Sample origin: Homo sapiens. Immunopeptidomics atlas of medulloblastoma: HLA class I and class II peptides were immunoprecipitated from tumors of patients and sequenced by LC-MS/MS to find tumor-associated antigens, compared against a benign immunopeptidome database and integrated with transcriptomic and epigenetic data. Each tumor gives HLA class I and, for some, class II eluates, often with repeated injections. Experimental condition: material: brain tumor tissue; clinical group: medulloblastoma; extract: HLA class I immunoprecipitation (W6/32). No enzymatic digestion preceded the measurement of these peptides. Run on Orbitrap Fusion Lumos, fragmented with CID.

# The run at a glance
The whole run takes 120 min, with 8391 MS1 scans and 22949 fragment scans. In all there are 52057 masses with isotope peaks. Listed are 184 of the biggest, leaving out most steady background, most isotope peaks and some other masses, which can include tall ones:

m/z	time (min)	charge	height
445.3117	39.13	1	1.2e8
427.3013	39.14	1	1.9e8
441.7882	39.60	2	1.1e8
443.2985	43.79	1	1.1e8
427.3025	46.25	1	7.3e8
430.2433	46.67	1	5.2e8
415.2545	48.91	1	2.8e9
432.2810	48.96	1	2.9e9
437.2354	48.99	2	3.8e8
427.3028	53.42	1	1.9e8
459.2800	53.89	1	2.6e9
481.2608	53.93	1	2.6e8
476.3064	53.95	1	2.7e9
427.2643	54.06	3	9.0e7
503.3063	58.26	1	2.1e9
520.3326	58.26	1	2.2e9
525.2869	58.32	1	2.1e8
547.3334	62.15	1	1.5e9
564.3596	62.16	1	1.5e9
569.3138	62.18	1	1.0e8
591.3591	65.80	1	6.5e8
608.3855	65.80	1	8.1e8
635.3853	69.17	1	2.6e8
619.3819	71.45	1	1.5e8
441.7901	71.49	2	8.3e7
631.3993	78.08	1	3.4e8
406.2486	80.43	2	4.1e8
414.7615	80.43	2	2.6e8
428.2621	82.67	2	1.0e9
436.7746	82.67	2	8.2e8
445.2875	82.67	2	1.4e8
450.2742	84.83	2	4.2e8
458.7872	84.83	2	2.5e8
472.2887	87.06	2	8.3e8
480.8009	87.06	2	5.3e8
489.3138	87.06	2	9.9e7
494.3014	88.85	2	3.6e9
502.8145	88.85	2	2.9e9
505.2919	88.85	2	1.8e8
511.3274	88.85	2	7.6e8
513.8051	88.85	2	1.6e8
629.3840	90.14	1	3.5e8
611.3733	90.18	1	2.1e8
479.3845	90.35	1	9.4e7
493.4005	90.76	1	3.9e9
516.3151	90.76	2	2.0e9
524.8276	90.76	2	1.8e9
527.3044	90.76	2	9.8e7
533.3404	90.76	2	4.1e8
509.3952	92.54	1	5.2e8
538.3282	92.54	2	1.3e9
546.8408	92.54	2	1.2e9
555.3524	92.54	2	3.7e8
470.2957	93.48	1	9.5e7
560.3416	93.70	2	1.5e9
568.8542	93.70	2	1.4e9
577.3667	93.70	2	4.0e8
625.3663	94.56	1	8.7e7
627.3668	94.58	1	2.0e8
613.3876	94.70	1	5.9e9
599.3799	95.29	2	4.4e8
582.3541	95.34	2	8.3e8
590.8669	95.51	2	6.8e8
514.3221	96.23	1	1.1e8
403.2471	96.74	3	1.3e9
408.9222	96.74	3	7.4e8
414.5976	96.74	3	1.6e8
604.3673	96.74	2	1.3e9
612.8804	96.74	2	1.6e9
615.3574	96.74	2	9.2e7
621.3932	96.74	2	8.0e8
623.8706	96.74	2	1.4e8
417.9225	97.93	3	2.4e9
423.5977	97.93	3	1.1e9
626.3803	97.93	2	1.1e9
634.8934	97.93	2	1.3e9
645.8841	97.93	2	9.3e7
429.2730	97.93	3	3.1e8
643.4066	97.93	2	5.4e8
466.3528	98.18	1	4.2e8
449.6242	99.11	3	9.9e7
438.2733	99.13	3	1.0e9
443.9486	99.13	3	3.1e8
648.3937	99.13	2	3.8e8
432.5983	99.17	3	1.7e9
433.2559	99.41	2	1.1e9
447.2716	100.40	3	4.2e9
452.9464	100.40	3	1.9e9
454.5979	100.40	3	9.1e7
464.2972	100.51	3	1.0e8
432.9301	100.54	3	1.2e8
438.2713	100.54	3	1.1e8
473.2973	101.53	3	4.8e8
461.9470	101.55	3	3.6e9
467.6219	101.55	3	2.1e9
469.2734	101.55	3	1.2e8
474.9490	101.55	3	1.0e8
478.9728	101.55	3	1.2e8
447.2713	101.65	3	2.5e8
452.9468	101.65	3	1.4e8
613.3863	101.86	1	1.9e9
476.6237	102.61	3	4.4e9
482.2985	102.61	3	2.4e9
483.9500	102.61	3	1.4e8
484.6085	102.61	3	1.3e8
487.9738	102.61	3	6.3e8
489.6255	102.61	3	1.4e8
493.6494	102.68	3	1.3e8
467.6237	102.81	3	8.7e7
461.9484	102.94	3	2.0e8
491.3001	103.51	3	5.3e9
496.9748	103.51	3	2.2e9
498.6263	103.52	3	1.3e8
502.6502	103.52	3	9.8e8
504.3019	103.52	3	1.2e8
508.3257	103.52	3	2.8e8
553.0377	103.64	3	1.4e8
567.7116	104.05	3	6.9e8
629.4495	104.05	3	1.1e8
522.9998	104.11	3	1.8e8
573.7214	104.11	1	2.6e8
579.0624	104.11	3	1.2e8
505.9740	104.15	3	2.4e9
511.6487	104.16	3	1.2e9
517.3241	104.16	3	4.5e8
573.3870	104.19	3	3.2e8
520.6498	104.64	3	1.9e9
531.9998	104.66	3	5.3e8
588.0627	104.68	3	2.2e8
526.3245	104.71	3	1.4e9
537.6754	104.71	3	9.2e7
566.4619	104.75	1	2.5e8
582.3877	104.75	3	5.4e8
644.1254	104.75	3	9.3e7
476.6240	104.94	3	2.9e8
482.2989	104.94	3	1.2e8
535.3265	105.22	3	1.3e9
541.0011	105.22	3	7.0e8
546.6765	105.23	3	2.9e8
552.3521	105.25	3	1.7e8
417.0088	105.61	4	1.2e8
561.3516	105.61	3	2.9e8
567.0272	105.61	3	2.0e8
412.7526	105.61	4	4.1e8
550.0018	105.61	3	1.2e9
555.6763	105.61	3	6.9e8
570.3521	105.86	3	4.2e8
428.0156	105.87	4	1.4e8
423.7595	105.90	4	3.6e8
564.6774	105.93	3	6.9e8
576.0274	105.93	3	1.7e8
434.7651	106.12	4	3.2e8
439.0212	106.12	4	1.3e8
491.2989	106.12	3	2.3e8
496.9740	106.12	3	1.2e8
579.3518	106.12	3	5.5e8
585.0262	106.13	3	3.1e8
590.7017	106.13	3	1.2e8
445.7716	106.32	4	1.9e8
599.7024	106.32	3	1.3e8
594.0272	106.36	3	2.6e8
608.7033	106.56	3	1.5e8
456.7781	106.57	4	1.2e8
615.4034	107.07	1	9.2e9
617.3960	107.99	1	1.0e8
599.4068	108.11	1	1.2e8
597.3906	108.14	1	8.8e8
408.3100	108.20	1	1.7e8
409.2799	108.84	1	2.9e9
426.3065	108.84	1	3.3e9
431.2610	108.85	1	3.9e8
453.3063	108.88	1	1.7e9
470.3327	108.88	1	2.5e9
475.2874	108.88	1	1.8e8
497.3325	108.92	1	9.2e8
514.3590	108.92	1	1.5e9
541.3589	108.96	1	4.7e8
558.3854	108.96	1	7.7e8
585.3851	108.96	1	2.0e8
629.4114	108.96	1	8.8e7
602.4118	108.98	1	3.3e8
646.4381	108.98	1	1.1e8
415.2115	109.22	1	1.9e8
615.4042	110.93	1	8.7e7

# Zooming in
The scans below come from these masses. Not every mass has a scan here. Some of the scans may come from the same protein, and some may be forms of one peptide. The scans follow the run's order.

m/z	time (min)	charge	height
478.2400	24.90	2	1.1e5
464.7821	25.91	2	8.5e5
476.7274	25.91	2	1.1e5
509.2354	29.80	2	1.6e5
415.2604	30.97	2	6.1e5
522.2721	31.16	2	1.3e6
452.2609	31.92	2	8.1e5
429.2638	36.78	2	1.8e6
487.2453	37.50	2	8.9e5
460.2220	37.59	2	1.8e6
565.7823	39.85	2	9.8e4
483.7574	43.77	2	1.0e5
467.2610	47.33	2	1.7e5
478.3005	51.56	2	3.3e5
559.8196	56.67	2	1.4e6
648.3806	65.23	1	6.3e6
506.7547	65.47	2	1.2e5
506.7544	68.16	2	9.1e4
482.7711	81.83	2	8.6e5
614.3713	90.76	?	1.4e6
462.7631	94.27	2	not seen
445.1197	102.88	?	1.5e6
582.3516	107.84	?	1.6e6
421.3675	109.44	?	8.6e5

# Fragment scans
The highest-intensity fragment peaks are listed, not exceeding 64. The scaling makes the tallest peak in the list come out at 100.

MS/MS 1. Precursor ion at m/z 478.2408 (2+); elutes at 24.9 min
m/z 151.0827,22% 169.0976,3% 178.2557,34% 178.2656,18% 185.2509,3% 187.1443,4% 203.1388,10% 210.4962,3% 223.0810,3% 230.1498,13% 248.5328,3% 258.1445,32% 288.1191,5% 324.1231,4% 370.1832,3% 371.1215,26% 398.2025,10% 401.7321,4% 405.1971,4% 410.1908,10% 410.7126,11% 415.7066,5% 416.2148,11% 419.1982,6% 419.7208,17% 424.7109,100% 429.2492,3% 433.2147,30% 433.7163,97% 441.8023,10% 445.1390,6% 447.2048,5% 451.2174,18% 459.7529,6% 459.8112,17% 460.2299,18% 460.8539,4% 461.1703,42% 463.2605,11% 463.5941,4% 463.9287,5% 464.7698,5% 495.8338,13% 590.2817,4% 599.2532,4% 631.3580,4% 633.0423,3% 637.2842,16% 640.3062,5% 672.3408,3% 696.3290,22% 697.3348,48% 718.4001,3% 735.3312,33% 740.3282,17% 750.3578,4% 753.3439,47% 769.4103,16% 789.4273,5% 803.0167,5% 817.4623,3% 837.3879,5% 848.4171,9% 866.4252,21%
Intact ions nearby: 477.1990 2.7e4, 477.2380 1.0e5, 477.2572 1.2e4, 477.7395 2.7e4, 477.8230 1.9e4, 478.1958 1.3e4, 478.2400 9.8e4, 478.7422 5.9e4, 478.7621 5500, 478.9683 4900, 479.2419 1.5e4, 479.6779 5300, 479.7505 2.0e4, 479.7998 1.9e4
Match: GETKSSYIA - 0.99
Source protein: tRNA (guanine(27)-N(2))-dimethyltransferase (TRMT1L, Q7Z2T5)
Fragment ions: 424.7109 b8-H2O++, 433.7163 b8++, 753.3439 b7, 735.3312 b7-H2O, 866.4252 b8, 451.2174 int(SSYI), 769.4103 y7, 416.2148 b4, 203.1388 y2, 398.2025 b4-H2O, 848.4171 b8-H2O, 288.1191 b3, 590.2817 b6

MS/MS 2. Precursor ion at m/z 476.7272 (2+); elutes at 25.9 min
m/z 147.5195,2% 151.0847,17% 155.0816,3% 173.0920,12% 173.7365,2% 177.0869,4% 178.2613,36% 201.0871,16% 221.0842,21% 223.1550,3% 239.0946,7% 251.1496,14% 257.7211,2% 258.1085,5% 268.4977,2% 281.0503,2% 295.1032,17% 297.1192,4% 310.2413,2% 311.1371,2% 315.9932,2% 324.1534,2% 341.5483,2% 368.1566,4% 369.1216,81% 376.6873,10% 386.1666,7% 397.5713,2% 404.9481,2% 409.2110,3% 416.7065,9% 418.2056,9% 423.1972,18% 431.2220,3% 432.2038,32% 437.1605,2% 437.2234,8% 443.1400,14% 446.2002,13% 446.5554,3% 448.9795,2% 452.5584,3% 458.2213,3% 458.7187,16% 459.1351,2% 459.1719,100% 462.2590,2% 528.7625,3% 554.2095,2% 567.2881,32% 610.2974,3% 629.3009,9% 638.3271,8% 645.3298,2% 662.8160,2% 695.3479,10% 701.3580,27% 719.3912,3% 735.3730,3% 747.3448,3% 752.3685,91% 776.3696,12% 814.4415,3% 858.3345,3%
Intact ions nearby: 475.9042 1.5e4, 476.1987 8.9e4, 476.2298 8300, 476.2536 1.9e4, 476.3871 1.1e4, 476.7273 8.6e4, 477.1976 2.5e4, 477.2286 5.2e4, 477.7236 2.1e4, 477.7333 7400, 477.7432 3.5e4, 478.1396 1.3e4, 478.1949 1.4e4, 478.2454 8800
Match: AEGGASRFSA - 0.99
Source protein: Eukaryotic translation initiation factor 4 gamma 2 (EIF4G2, P78344)
Fragment ions: 752.3685 y8, 432.2038 b9++, 567.2881 y5, 423.1972 b9-H2O++, 201.0871 b2, 776.3696 b8, 173.0920 a2, 376.6873 y8++, 695.3479 y7, 629.3009 b7, 638.3271 y6, 386.1666 b5, 258.1085 b3, 297.1192 b4-H2O, 368.1566 b5-H2O, 177.0869 y2, 324.1534 y3

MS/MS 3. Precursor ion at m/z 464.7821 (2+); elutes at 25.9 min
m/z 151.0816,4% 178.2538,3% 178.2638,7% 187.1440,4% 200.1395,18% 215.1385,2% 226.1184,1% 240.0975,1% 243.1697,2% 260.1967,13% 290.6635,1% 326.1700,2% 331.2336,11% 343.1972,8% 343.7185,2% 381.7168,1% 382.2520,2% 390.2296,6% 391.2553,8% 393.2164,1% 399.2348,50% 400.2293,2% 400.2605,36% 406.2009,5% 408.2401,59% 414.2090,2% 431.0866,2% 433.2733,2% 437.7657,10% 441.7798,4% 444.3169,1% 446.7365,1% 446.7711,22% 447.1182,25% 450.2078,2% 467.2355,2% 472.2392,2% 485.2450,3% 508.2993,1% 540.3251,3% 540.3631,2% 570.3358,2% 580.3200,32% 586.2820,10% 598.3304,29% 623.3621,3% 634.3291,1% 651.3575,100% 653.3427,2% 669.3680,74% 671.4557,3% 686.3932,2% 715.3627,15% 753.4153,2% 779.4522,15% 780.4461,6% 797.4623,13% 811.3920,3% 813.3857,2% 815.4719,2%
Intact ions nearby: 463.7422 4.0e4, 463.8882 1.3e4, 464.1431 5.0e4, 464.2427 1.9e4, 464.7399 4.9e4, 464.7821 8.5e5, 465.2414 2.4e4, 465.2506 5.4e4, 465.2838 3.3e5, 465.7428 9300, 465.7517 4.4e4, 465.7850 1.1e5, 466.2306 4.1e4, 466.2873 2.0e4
Match: EQRAIAKI - 0.99
Source protein: Eukaryotic translation initiation factor 4 gamma 2 (EIF4G2, P78344)
Fragment ions: 651.3575 b6-H2O, 669.3680 b6, 399.2348 b7++, 400.2605 y7++, 580.3200 b5-H2O, 598.3304 b5, 200.1395 int(AK), 779.4522 b7-H2O, 797.4623 b7, 260.1967 y2, 331.2336 y3, 390.2296 b7-H2O++, 671.4557 y6, 485.2450 b4, 243.1697 y2-NH3, 570.3358 a5, 467.2355 b4-H2O, 414.2090 b3, 444.3169 y4, 290.6635 b5-H2O++, 240.0975 b2-H2O

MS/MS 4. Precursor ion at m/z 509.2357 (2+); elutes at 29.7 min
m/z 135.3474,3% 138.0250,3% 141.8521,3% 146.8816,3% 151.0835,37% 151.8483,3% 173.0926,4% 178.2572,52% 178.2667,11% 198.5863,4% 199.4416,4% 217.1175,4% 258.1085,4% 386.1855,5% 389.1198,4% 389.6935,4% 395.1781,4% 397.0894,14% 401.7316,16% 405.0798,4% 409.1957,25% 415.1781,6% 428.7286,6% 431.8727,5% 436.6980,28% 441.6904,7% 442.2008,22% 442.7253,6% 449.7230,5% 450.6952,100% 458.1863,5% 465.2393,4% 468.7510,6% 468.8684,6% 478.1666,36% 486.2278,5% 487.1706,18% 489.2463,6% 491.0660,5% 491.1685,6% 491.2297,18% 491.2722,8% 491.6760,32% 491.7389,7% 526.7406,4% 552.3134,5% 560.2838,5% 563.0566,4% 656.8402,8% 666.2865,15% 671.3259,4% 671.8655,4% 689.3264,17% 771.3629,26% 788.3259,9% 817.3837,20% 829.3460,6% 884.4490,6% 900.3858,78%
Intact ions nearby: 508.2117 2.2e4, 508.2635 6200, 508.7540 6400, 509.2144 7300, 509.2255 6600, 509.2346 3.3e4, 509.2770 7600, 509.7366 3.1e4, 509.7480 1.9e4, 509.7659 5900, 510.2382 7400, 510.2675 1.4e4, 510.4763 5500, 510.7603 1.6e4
Match: AEQEAHYAV - 0.99
Source protein: GTPase IMAP family member 4 (GIMAP4, Q9NUV9)
Fragment ions: 450.6952 b8++, 900.3858 b8, 409.1957 y7++, 817.3837 y7, 689.3264 y6, 666.2865 b6, 441.6904 b8-H2O++, 829.3460 b7, 415.1781 b7++, 489.2463 y4, 458.1863 b4, 560.2838 y5, 173.0926 a2

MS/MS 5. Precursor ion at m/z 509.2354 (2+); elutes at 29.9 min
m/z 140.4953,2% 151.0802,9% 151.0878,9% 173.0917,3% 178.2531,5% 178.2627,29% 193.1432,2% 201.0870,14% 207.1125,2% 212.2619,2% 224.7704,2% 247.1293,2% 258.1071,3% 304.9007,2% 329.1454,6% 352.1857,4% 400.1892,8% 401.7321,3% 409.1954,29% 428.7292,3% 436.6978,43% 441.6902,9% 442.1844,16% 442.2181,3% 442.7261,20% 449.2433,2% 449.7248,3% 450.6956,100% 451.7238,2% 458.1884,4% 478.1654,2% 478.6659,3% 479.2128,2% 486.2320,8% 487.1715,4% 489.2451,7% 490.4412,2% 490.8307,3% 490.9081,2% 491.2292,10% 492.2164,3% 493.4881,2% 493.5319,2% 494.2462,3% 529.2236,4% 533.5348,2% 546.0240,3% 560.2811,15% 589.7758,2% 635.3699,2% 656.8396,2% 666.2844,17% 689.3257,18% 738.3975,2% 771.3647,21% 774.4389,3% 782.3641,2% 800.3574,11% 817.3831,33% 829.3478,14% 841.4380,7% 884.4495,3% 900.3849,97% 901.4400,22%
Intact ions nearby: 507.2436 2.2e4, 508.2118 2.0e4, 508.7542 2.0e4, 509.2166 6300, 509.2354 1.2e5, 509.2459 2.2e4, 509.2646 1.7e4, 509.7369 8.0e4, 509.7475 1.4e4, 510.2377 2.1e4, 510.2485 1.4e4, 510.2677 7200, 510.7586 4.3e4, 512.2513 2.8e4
Same precursor as scan 4 and at about the same time. The peaks in common include scan 4's b7, b8, b8++, y4, y5, y6, y7 and y7++.
Match: AEQEAHYAV - 0.99
Source protein: GTPase IMAP family member 4 (GIMAP4, Q9NUV9)
Fragment ions: 450.6956 b8++, 900.3849 b8, 817.3831 y7, 409.1954 y7++, 689.3257 y6, 666.2844 b6, 442.1844 b8-NH3++, 560.2811 y5, 201.0870 b2, 829.3478 b7, 800.3574 y7-NH3, 441.6902 b8-H2O++, 400.1892 y7-H2O++, 489.2451 y4, 329.1454 b3, 458.1884 b4, 352.1857 y3, 529.2236 b5, 258.1071 int(EQ), 173.0917 a2

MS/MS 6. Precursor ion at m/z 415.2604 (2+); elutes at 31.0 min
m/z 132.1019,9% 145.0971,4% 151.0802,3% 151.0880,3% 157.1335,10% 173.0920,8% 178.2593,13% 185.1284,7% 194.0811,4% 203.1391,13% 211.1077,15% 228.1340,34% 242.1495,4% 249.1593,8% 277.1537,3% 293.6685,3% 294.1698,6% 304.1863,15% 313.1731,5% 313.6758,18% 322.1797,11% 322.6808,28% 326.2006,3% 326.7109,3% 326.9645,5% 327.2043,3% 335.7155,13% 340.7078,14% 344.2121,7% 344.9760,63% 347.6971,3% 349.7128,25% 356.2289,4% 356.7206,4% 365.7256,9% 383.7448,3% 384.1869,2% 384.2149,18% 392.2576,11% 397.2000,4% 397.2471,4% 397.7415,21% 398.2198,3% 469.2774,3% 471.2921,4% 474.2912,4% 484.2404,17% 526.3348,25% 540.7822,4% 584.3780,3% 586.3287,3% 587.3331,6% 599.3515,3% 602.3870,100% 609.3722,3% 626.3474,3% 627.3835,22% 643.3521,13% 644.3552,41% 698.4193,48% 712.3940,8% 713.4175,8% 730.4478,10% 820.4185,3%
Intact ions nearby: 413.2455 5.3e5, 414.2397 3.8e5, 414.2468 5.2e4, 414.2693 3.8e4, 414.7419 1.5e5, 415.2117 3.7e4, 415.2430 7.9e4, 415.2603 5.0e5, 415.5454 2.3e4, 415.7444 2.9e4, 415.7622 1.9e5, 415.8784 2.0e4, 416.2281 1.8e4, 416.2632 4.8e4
Match: VQKAVTAI - 0.99
Source protein: Transformation/transcription domain-associated protein (TRRAP, Q9Y4A5)
Fragment ions: 602.3870 y6, 698.4193 b7, 228.1340 b2, 349.7128 b7++, 526.3348 b5, 627.3835 b6, 304.1863 y3, 211.1077 b2-NH3, 340.7078 b7-H2O++, 203.1391 y2, 730.4478 y7, 365.7256 y7++, 132.1019 y1, 173.0920 int(TA), 713.4175 y7-NH3, 185.1284 y2-H2O, 145.0971 int(TA-CO), 356.2289 b3, 356.7206 y7-H2O++, 474.2912 y5, 584.3780 y6-H2O, 609.3722 b6-H2O

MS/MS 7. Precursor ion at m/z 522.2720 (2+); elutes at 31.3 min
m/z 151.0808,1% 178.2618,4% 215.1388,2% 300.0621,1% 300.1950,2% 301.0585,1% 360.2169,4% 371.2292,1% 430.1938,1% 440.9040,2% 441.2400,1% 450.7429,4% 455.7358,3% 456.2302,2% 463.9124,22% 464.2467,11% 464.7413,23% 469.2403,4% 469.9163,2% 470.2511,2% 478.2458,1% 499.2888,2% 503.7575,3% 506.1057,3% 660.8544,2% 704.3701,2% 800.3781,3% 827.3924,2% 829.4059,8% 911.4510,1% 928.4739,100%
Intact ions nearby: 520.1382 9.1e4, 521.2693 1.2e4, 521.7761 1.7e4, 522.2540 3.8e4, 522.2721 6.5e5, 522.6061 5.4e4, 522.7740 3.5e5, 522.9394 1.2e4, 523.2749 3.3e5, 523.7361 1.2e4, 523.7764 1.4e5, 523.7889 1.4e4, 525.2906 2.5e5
Match: KEIQDSQVP - 0.99
Source protein: Nestin (NES, P48681)
Fragment ions: 928.4739 b8, 464.7413 b8++, 829.4059 b7, 455.7358 b8-H2O++, 499.2888 b4, 456.2302 b8-NH3++, 215.1388 y2, 430.1938 int(DSQV), 911.4510 b8-NH3, 371.2292 b3

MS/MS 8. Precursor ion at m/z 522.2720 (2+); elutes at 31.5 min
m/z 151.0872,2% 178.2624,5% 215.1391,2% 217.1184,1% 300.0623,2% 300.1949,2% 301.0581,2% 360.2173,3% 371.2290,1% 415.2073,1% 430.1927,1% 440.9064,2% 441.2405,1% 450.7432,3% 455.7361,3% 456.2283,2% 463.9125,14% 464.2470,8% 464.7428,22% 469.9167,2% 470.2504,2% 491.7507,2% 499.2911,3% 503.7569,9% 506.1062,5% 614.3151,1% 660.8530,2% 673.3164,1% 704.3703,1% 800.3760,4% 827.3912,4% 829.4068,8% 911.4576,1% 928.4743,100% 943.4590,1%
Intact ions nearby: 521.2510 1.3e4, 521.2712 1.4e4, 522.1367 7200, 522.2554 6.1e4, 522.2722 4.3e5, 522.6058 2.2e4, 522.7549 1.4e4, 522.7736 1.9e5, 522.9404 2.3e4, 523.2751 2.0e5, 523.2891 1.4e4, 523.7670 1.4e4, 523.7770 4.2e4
The same precursor as scan 7 and at about the same time. The peaks in common include that scan's b3, b4, b7, b8, b8++ and y2.
Match: KEIQDSQVP - 0.99
Source protein: Nestin (NES, P48681)
Fragment ions: 928.4743 b8, 464.7428 b8++, 829.4068 b7, 455.7361 b8-H2O++, 499.2911 b4, 456.2283 b8-NH3++, 215.1391 y2, 371.2290 b3, 430.1927 int(DSQV), 673.3164 y6, 415.2073 b7++, 614.3151 b5

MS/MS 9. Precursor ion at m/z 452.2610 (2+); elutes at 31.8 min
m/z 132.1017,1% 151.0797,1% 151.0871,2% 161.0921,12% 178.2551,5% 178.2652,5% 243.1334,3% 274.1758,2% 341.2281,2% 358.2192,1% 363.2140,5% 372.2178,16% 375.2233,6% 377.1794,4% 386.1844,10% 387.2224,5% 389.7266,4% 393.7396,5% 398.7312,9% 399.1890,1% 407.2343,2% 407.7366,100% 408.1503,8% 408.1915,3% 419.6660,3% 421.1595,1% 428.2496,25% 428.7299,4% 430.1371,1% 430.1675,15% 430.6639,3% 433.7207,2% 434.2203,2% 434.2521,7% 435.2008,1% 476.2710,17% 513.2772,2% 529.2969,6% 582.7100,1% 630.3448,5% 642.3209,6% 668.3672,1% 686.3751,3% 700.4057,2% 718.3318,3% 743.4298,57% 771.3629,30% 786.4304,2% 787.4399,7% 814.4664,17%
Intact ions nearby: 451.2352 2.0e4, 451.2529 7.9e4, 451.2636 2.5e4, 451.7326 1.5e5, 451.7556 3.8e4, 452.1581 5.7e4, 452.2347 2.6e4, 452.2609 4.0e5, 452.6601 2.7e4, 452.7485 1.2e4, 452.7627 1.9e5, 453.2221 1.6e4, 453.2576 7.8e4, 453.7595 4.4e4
Match: KEAVTTIAA - 0.99
Source protein: Unconventional myosin-Ib (MYO1B, O43795)
Fragment ions: 407.7366 b8++, 743.4298 b7, 428.2496 b4, 476.2710 y5, 814.4664 b8, 372.2178 b7++, 161.0921 y2, 398.7312 b8-H2O++, 375.2233 y4, 529.2969 b5, 363.2140 b7-H2O++, 630.3448 b6, 387.2224 int(TTIA), 274.1758 y3

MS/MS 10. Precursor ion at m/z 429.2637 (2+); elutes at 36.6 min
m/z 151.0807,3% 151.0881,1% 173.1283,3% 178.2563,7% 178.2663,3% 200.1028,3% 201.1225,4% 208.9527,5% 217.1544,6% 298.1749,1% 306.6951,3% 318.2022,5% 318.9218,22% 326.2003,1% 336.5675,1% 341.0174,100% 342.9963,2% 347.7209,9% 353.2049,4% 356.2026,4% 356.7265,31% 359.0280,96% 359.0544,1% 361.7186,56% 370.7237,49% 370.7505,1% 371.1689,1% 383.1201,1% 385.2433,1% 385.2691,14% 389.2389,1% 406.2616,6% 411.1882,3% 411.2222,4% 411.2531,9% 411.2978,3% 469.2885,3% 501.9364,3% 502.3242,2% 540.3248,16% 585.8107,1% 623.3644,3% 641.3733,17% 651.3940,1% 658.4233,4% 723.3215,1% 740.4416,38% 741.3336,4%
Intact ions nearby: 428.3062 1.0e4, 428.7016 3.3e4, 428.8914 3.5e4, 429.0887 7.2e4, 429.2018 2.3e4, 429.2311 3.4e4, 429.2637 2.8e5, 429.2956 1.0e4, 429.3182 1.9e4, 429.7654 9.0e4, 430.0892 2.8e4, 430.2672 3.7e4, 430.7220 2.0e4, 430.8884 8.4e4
Match: AQRLATVV - 0.99
Source protein: Pre-mRNA-splicing factor SYF1 (XAB2, Q9HCS7)
Fragment ions: 361.7186 b7-H2O++, 370.7237 b7++, 740.4416 b7, 641.3733 b6, 540.3248 b5, 217.1544 y2, 318.2022 y3, 658.4233 y6, 356.2026 b3, 200.1028 b2, 469.2885 b4, 623.3644 b6-H2O, 502.3242 y5, 385.2433 int(LATV), 389.2389 y4

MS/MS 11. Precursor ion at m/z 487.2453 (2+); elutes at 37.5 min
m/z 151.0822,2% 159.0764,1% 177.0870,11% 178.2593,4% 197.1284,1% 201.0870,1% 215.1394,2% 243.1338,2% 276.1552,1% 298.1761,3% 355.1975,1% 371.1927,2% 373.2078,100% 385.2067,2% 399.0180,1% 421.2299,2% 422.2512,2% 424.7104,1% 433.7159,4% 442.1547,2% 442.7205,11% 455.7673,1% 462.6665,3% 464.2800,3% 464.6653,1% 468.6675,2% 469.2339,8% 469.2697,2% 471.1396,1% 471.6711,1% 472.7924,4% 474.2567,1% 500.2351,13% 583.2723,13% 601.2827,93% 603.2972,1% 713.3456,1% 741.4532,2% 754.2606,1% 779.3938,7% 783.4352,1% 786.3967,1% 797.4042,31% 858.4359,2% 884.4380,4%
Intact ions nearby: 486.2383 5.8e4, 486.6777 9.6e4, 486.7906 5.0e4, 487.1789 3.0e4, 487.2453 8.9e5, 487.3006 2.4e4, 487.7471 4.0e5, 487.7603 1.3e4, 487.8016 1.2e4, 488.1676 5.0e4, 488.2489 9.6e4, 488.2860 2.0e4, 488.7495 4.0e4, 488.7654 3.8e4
Match: IEQETPVSA - 0.99
Source protein: ADP-ribosylation factor GTPase-activating protein 2 (ARFGAP2, Q8N6H7)
Fragment ions: 373.2078 y4, 601.2827 b5, 797.4042 b7, 583.2723 b5-H2O, 500.2351 b4, 177.0870 y2, 779.3938 b7-H2O, 884.4380 b8, 298.1761 int(TPV), 215.1394 a2, 371.1927 b3, 385.2067 int(TPVS), 243.1338 b2, 713.3456 y7-H2O, 355.1975 y4-H2O, 603.2972 y6, 197.1284 int(PV), 276.1552 y3, 474.2567 y5, 159.0764 y2-H2O

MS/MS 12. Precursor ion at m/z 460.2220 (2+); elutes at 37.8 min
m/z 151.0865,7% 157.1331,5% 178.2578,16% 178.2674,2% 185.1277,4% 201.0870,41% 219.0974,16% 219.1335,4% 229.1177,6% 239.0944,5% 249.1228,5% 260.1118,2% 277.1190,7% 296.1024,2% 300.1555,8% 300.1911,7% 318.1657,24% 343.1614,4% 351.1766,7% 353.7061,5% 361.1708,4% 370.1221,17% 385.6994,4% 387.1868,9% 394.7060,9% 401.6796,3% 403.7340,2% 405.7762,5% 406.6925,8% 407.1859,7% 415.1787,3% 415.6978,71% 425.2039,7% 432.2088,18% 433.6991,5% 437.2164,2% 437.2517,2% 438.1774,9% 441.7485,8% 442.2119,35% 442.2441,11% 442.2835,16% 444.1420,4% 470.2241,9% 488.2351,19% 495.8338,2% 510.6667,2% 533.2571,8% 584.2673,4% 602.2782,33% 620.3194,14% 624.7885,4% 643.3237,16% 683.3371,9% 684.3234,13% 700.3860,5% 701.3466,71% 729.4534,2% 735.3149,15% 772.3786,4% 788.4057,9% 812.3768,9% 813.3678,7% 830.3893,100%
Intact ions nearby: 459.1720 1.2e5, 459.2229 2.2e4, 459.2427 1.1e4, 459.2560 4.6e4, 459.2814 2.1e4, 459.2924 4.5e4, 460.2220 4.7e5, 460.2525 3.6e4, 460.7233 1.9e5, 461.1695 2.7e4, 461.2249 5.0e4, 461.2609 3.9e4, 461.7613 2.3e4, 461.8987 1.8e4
Match: ALDSTNVEA - 0.99
Source protein: Ras-related protein Rab-11A (RAB11A, P62491)
Fragment ions: 830.3893 b8, 701.3466 b7, 201.0870 y2-H2O, 602.2782 b6, 318.1657 y3, 488.2351 b5, 432.2088 y4, 219.0974 y2, 735.3149 y7, 684.3234 b7-NH3, 683.3371 b7-H2O, 812.3768 b8-H2O, 387.1868 b4, 470.2241 b5-H2O, 300.1555 b3, 533.2571 y5, 813.3678 b8-NH3, 229.1177 int(LD), 157.1331 a2, 185.1277 b2, 584.2673 b6-H2O, 343.1614 int(NVE), 415.1787 y4-NH3

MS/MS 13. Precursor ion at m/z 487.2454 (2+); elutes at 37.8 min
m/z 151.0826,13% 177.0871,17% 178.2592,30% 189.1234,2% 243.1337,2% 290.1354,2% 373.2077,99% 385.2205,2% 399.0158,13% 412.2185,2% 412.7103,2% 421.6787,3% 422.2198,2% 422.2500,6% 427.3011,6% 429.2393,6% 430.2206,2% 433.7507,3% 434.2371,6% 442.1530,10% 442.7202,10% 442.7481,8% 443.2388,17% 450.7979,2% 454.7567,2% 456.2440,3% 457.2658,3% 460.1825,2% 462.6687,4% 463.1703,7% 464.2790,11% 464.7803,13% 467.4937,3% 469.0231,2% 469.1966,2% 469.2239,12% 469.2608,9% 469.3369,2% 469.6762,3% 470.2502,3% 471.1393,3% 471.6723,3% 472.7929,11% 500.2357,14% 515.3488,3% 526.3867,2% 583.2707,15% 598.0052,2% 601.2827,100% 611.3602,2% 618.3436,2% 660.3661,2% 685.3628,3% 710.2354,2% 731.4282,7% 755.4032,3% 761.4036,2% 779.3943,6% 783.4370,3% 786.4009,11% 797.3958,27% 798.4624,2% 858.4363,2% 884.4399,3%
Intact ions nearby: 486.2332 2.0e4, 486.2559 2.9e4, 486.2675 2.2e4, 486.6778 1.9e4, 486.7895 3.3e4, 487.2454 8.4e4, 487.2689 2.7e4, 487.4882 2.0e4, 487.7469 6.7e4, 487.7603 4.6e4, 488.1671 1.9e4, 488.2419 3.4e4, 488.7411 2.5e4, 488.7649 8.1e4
Same precursor as scan 11 and at about the same time. Shared peaks include scan 11's b2, b4, b5, b8, y2 and y4.
Match: IEQETPVSA - 0.99
Source protein: ADP-ribosylation factor GTPase-activating protein 2 (ARFGAP2, Q8N6H7)
Fragment ions: 601.2827 b5, 373.2077 y4, 177.0871 y2, 583.2707 b5-H2O, 500.2357 b4, 779.3943 b7-H2O, 456.2440 y5-H2O, 884.4399 b8, 243.1337 b2

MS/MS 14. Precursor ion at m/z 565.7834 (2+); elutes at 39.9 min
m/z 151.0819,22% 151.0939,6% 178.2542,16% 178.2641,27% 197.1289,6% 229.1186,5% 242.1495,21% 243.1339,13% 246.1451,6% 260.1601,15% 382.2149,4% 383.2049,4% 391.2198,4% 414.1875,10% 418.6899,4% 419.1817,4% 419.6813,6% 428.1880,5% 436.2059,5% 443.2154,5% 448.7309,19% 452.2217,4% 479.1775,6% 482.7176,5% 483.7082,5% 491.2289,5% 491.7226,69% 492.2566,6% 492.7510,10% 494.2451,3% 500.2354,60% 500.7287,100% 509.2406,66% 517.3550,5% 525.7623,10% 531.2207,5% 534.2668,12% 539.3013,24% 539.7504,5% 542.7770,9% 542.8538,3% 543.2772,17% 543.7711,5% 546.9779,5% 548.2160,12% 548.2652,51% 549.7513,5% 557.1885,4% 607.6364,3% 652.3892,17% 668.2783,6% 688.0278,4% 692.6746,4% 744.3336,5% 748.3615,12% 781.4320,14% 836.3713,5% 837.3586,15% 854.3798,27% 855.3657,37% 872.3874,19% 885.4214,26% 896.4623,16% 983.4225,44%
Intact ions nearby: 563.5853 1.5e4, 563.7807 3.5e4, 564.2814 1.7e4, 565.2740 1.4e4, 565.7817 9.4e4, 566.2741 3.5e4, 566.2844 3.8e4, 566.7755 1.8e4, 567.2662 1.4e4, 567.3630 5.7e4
Match: FSDEIRHNL - 0.99
Source protein: Nuclear pore complex protein Nup93 (NUP93, Q8N1F7)
Fragment ions: 491.7226 b8-NH3++, 500.2354 b8++, 885.4214 b7, 539.3013 y4, 448.7309 y7++, 652.3892 y5, 896.4623 y7, 781.4320 y6, 748.3615 b6, 246.1451 y2, 479.1775 b4, 491.2289 b8-H2O++, 229.1186 y2-NH3, 443.2154 b7++, 382.2149 y6-H2O++, 383.2049 y3, 391.2198 y6++

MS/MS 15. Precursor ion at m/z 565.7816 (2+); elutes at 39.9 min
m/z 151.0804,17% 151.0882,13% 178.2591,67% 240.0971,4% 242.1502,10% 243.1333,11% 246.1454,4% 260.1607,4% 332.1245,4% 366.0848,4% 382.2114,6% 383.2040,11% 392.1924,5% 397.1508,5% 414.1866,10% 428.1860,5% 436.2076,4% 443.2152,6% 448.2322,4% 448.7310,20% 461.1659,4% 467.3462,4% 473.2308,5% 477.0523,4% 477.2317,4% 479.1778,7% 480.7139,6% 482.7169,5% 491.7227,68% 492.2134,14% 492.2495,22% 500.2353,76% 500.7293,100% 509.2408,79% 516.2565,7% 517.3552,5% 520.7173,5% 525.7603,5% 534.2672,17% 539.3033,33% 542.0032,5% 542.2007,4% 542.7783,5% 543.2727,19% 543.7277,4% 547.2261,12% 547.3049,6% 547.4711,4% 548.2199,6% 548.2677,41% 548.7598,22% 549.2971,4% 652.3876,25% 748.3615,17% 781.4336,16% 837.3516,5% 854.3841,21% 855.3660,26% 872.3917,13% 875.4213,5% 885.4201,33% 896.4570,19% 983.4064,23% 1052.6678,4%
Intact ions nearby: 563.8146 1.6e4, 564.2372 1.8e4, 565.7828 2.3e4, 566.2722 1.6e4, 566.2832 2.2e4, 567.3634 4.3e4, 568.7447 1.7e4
Same precursor as scan 14 and at about the same time. The peaks in common include scan 14's b8++, y2, y3, y4, y5, y6, y7 and y7++.
Match: FSDEIRHNL - 0.99
Source protein: Nuclear pore complex protein Nup93 (NUP93, Q8N1F7)
Fragment ions: 500.2353 b8++, 491.7227 b8-NH3++, 539.3033 y4, 885.4201 b7, 652.3876 y5, 492.2495 y8++, 448.7310 y7++, 896.4570 y7, 748.3615 b6, 781.4336 y6, 383.2040 y3, 479.1778 b4, 382.2114 y6-H2O++, 443.2152 b7++, 332.1245 b3-H2O, 246.1454 y2, 461.1659 b4-H2O

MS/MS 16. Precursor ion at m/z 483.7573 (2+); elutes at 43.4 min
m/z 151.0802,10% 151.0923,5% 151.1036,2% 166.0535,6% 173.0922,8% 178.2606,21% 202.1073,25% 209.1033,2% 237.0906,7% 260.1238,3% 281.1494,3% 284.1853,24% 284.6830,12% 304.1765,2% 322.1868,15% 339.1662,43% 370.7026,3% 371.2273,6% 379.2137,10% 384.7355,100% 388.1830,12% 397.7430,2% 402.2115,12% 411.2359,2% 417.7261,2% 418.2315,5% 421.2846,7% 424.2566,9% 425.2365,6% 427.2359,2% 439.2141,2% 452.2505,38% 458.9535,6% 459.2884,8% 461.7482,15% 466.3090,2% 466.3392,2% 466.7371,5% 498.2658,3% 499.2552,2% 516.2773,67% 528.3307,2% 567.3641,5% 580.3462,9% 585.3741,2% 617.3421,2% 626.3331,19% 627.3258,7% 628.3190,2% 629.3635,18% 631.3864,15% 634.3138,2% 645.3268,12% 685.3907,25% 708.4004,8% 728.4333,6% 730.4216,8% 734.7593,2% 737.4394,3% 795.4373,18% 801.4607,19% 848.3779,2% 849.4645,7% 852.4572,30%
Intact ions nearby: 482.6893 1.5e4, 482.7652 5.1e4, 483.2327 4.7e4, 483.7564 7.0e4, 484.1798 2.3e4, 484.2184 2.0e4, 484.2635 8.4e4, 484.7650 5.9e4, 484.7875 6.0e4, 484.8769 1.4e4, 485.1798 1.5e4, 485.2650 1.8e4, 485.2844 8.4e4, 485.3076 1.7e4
Match: HAIPPTLAM(ox) - 0.90
Source protein: CCR4-NOT transcription complex subunit 1 (CNOT1, A5YKK6)
Fragment ions: 801.4607 b8, 322.1868 b3, 645.3268 y6, 730.4216 b7, 173.0922 y2-CH4SO, 237.0906 y2, 166.0535 y1, 304.1765 b3-H2O, 617.3421 b6, 209.1033 b2

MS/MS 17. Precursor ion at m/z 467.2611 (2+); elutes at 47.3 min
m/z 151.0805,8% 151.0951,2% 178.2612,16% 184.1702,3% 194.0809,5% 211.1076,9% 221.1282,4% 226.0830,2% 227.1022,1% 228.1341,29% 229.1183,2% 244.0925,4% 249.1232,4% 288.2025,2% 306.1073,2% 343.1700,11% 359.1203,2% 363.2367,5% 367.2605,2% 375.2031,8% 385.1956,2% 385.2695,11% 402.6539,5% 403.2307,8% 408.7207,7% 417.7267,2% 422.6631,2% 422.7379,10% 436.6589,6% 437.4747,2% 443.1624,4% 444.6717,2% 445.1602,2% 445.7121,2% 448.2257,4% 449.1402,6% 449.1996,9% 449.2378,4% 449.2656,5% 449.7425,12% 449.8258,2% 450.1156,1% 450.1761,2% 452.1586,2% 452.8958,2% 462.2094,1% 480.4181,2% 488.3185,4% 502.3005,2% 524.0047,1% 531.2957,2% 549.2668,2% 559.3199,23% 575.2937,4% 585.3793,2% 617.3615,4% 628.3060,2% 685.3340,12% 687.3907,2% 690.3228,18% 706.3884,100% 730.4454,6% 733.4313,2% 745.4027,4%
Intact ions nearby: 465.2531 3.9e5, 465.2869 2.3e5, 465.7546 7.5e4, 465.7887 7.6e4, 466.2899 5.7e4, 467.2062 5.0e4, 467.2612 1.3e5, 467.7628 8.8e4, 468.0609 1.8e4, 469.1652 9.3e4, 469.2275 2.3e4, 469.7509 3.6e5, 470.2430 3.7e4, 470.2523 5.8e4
Match: VQFGVREV - 0.99
Source protein: CCR4-NOT transcription complex subunit 1 (CNOT1, A5YKK6)
Fragment ions: 706.3884 y6, 228.1341 b2, 559.3199 y5, 211.1076 b2-NH3, 403.2307 y3, 375.2031 b3, 408.7207 b7++, 417.7267 y7++, 531.2957 b5, 687.3907 b6, 229.1183 y2-H2O, 502.3005 y4

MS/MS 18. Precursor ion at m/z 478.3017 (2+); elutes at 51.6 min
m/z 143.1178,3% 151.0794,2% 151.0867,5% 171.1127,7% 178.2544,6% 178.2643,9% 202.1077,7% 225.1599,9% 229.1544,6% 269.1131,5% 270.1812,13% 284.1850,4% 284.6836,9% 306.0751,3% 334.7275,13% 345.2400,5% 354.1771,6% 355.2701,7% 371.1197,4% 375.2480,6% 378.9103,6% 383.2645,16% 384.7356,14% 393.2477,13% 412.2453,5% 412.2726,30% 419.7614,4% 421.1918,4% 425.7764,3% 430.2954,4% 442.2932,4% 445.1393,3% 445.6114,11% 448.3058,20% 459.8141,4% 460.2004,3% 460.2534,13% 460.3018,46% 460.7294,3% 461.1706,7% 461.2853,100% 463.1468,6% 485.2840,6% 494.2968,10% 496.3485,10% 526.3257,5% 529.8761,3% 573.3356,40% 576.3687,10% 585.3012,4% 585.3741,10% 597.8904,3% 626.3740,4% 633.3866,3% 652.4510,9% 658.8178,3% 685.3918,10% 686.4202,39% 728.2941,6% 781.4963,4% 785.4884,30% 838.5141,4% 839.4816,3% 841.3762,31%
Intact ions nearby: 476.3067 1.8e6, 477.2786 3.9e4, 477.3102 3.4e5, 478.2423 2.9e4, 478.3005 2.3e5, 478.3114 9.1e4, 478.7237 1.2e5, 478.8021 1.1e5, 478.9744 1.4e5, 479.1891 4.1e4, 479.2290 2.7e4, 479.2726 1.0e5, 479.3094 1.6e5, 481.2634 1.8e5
Match: VAVLIREGV - 0.99
Source protein: Splicing factor, arginine/serine-rich 19 (SCAF1, Q9H7N4)
Fragment ions: 573.3356 y5, 686.4202 y6, 785.4884 y7, 383.2645 b4, 384.7356 y7-NH3++, 460.2534 y4, 393.2477 y7++, 270.1812 b3, 496.3485 b5, 652.4510 b6, 171.1127 b2, 355.2701 a4, 419.7614 b8++, 838.5141 b8, 781.4963 b7, 143.1178 a2

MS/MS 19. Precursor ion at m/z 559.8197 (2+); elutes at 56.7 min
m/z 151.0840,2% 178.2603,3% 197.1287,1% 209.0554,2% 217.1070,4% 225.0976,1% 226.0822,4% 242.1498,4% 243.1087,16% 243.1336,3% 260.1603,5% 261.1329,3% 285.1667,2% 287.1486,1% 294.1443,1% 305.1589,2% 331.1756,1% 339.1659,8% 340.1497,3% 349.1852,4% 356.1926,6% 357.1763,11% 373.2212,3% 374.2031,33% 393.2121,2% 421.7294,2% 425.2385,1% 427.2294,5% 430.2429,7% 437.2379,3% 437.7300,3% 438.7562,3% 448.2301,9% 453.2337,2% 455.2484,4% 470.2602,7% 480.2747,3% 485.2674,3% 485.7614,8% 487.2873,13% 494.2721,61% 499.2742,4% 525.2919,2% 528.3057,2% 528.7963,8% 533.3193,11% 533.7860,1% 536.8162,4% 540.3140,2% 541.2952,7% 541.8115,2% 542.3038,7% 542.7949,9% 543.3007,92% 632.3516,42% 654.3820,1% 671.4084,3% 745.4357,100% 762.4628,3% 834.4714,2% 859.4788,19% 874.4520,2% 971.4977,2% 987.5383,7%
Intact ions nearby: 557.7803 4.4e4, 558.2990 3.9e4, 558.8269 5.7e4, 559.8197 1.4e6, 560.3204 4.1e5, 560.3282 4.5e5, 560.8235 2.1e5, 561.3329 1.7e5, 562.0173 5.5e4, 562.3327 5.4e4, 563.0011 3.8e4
Match: RQYLAINQI - 0.99
Source protein: Inositol 1,4,5-trisphosphate-gated calcium channel ITPR2 (ITPR2, Q14571)
Fragment ions: 745.4357 b6, 543.3007 b4-H2O, 494.2721 b8++, 632.3516 b5, 374.2031 y3, 859.4788 b7, 243.1087 int(NQ), 487.2873 y4, 357.1763 y3-NH3, 448.2301 b3, 485.7614 b8-NH3++, 987.5383 b8, 541.2952 y5-NH3, 430.2429 b7++, 470.2602 y4-NH3, 356.1926 y3-H2O, 260.1603 y2, 427.2294 int(AINQ), 242.1498 y2-H2O, 671.4084 y6, 373.2212 b6++, 485.2674 b8-H2O++, 243.1336 y2-NH3, 834.4714 y7, 285.1667 b2, 421.7294 b7-NH3++, 654.3820 y6-NH3

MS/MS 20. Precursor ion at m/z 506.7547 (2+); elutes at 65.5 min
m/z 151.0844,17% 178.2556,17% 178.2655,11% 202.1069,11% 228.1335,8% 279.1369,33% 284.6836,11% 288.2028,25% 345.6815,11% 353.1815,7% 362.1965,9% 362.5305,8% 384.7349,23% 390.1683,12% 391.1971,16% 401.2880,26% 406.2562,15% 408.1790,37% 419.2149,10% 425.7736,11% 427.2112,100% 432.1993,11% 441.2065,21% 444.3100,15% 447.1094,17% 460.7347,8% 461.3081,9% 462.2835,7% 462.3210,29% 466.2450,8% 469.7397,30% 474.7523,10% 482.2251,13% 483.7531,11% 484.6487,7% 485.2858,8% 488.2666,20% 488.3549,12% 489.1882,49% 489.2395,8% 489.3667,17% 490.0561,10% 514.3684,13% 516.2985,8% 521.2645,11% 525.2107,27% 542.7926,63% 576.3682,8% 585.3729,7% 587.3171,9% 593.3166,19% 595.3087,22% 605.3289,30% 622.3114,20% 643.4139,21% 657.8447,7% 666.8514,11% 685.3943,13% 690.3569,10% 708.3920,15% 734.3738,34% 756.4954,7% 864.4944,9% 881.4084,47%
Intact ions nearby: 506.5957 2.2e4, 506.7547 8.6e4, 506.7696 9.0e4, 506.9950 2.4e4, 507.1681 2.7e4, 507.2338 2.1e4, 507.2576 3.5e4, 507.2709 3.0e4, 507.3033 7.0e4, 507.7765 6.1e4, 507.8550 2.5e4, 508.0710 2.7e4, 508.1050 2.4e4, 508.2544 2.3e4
Match: VQYTLEM(ox)I - 0.99
Source protein: Protein farnesyltransferase/geranylgeranyltransferase type-1 subunit alpha (FNTA, P49354)
Fragment ions: 881.4084 b7, 408.1790 y3, 734.3738 b6, 279.1369 y2, 605.3289 b5, 622.3114 y5, 391.1971 b3, 390.1683 y3-H2O, 521.2645 y4, 474.7523 precursor-CH4SO++, 587.3171 b5-H2O, 228.1335 b2

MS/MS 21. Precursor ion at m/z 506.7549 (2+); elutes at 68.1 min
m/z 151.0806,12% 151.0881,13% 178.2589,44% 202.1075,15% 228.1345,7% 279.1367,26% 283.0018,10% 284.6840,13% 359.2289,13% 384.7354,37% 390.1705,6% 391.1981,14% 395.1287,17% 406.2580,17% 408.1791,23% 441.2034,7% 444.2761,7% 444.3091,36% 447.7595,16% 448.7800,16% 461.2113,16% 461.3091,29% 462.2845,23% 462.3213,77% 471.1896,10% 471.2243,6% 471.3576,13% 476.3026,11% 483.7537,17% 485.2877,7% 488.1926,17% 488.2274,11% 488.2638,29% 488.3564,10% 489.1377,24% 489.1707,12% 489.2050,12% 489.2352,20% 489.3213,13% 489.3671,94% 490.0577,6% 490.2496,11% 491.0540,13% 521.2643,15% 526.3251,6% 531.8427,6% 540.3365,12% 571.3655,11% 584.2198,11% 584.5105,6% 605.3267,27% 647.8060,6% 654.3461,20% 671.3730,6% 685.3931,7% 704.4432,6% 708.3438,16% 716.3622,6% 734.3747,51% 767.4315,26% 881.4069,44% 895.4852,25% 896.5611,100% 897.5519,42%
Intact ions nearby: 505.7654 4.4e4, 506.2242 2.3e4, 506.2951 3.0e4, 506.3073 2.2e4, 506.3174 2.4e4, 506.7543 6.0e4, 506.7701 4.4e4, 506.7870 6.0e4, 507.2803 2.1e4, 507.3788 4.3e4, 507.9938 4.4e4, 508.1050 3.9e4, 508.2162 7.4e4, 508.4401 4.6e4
The same precursor as scan 20, but 3 min later. Recurring here: scan 20's b2, b3, b5, b6, b7, y2, y3 and y4.
Match: VQYTLEM(ox)I - 0.99
Source protein: Protein farnesyltransferase/geranylgeranyltransferase type-1 subunit alpha (FNTA, P49354)
Fragment ions: 734.3747 b6, 881.4069 b7, 605.3267 b5, 279.1367 y2, 408.1791 y3, 521.2643 y4, 391.1981 b3, 228.1345 b2, 716.3622 b6-H2O, 390.1705 y3-H2O

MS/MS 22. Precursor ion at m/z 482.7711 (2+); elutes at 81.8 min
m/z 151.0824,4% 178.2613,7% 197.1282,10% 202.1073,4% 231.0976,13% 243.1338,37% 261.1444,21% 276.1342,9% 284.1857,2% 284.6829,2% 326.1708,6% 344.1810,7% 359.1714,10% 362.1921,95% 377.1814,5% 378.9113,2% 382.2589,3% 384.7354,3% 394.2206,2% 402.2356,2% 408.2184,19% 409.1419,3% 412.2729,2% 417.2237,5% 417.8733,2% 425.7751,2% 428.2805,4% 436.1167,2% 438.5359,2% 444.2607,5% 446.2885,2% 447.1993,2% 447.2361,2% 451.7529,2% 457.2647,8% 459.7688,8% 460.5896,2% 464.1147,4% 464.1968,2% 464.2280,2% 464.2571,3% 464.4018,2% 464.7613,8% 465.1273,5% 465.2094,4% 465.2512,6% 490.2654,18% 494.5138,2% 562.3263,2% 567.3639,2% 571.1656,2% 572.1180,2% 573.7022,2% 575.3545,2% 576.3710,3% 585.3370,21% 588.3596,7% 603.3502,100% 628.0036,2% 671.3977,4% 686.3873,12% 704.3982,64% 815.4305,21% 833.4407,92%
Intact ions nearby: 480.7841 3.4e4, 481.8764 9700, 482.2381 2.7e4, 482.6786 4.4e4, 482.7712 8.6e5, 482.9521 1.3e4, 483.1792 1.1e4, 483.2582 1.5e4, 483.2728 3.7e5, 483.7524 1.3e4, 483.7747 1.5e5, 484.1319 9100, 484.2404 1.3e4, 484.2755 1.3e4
Match: FQTILTEI - 0.99
Source protein: Ras-related protein Rab-11A (RAB11A, P62491)
Fragment ions: 603.3502 b5, 362.1921 y3, 833.4407 b7, 704.3982 b6, 243.1338 y2-H2O, 585.3370 b5-H2O, 261.1444 y2, 815.4305 b7-H2O, 490.2654 b4, 231.0976 int(TE), 686.3873 b6-H2O, 359.1714 b3-H2O, 276.1342 b2, 457.2647 y4-H2O, 344.1810 y3-H2O, 588.3596 y5, 377.1814 b3, 671.3977 y6-H2O, 575.3545 a5

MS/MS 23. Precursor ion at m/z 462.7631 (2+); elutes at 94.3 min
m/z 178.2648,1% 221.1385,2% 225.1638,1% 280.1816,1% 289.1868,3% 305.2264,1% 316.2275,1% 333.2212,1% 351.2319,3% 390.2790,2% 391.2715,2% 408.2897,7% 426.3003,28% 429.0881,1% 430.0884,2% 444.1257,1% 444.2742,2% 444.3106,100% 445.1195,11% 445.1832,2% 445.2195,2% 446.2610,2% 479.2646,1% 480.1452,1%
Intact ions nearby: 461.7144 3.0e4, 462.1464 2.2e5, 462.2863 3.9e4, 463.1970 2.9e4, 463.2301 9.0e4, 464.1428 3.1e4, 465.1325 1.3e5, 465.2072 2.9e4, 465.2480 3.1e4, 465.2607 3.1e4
Match: no reliable match

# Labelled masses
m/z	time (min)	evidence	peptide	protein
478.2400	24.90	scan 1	GETKSSYIA	TRMT1L
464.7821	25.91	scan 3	EQRAIAKI	EIF4G2
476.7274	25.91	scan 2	AEGGASRFSA	EIF4G2
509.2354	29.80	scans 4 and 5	AEQEAHYAV	GIMAP4
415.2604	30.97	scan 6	VQKAVTAI	TRRAP
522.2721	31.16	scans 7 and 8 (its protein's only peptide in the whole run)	KEIQDSQVP	NES (rests on one peptide)
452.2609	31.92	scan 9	KEAVTTIAA	MYO1B
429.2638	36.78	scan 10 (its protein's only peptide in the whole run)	AQRLATVV	XAB2 (rests on one peptide)
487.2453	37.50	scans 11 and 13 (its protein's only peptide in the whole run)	IEQETPVSA	ARFGAP2 (rests on one peptide)
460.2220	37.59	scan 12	ALDSTNVEA	RAB11A
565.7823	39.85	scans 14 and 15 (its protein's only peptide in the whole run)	FSDEIRHNL	NUP93 (rests on one peptide)
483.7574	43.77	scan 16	HAIPPTLAM(ox)	CNOT1
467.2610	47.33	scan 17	VQFGVREV	CNOT1
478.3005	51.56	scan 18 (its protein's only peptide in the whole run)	VAVLIREGV	SCAF1 (rests on one peptide)
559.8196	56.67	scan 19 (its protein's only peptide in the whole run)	RQYLAINQI	ITPR2 (rests on one peptide)
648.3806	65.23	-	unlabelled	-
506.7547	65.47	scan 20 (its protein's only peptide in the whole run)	VQYTLEM(ox)I	FNTA (rests on one peptide)
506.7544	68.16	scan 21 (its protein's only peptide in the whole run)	VQYTLEM(ox)I	FNTA (rests on one peptide)
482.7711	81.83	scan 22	FQTILTEI	RAB11A
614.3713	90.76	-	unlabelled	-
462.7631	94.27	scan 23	unlabelled	-
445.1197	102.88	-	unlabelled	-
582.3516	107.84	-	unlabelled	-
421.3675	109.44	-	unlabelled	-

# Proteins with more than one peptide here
- Scans 2 and 3: 2 peptides of Eukaryotic translation initiation factor 4 gamma 2 (EIF4G2, P78344). These scans cover residues 6-15 and 198-205 of its 907 residues.
- Scans 12 and 22: 2 peptides of Ras-related protein Rab-11A (RAB11A, P62491). These scans cover residues 155-163 and 165-172 of its 216 residues.
- Scans 16 and 17: 2 peptides of CCR4-NOT transcription complex subunit 1 (CNOT1, A5YKK6). These scans cover residues 278-285 and 1624-1632 of its 2376 residues.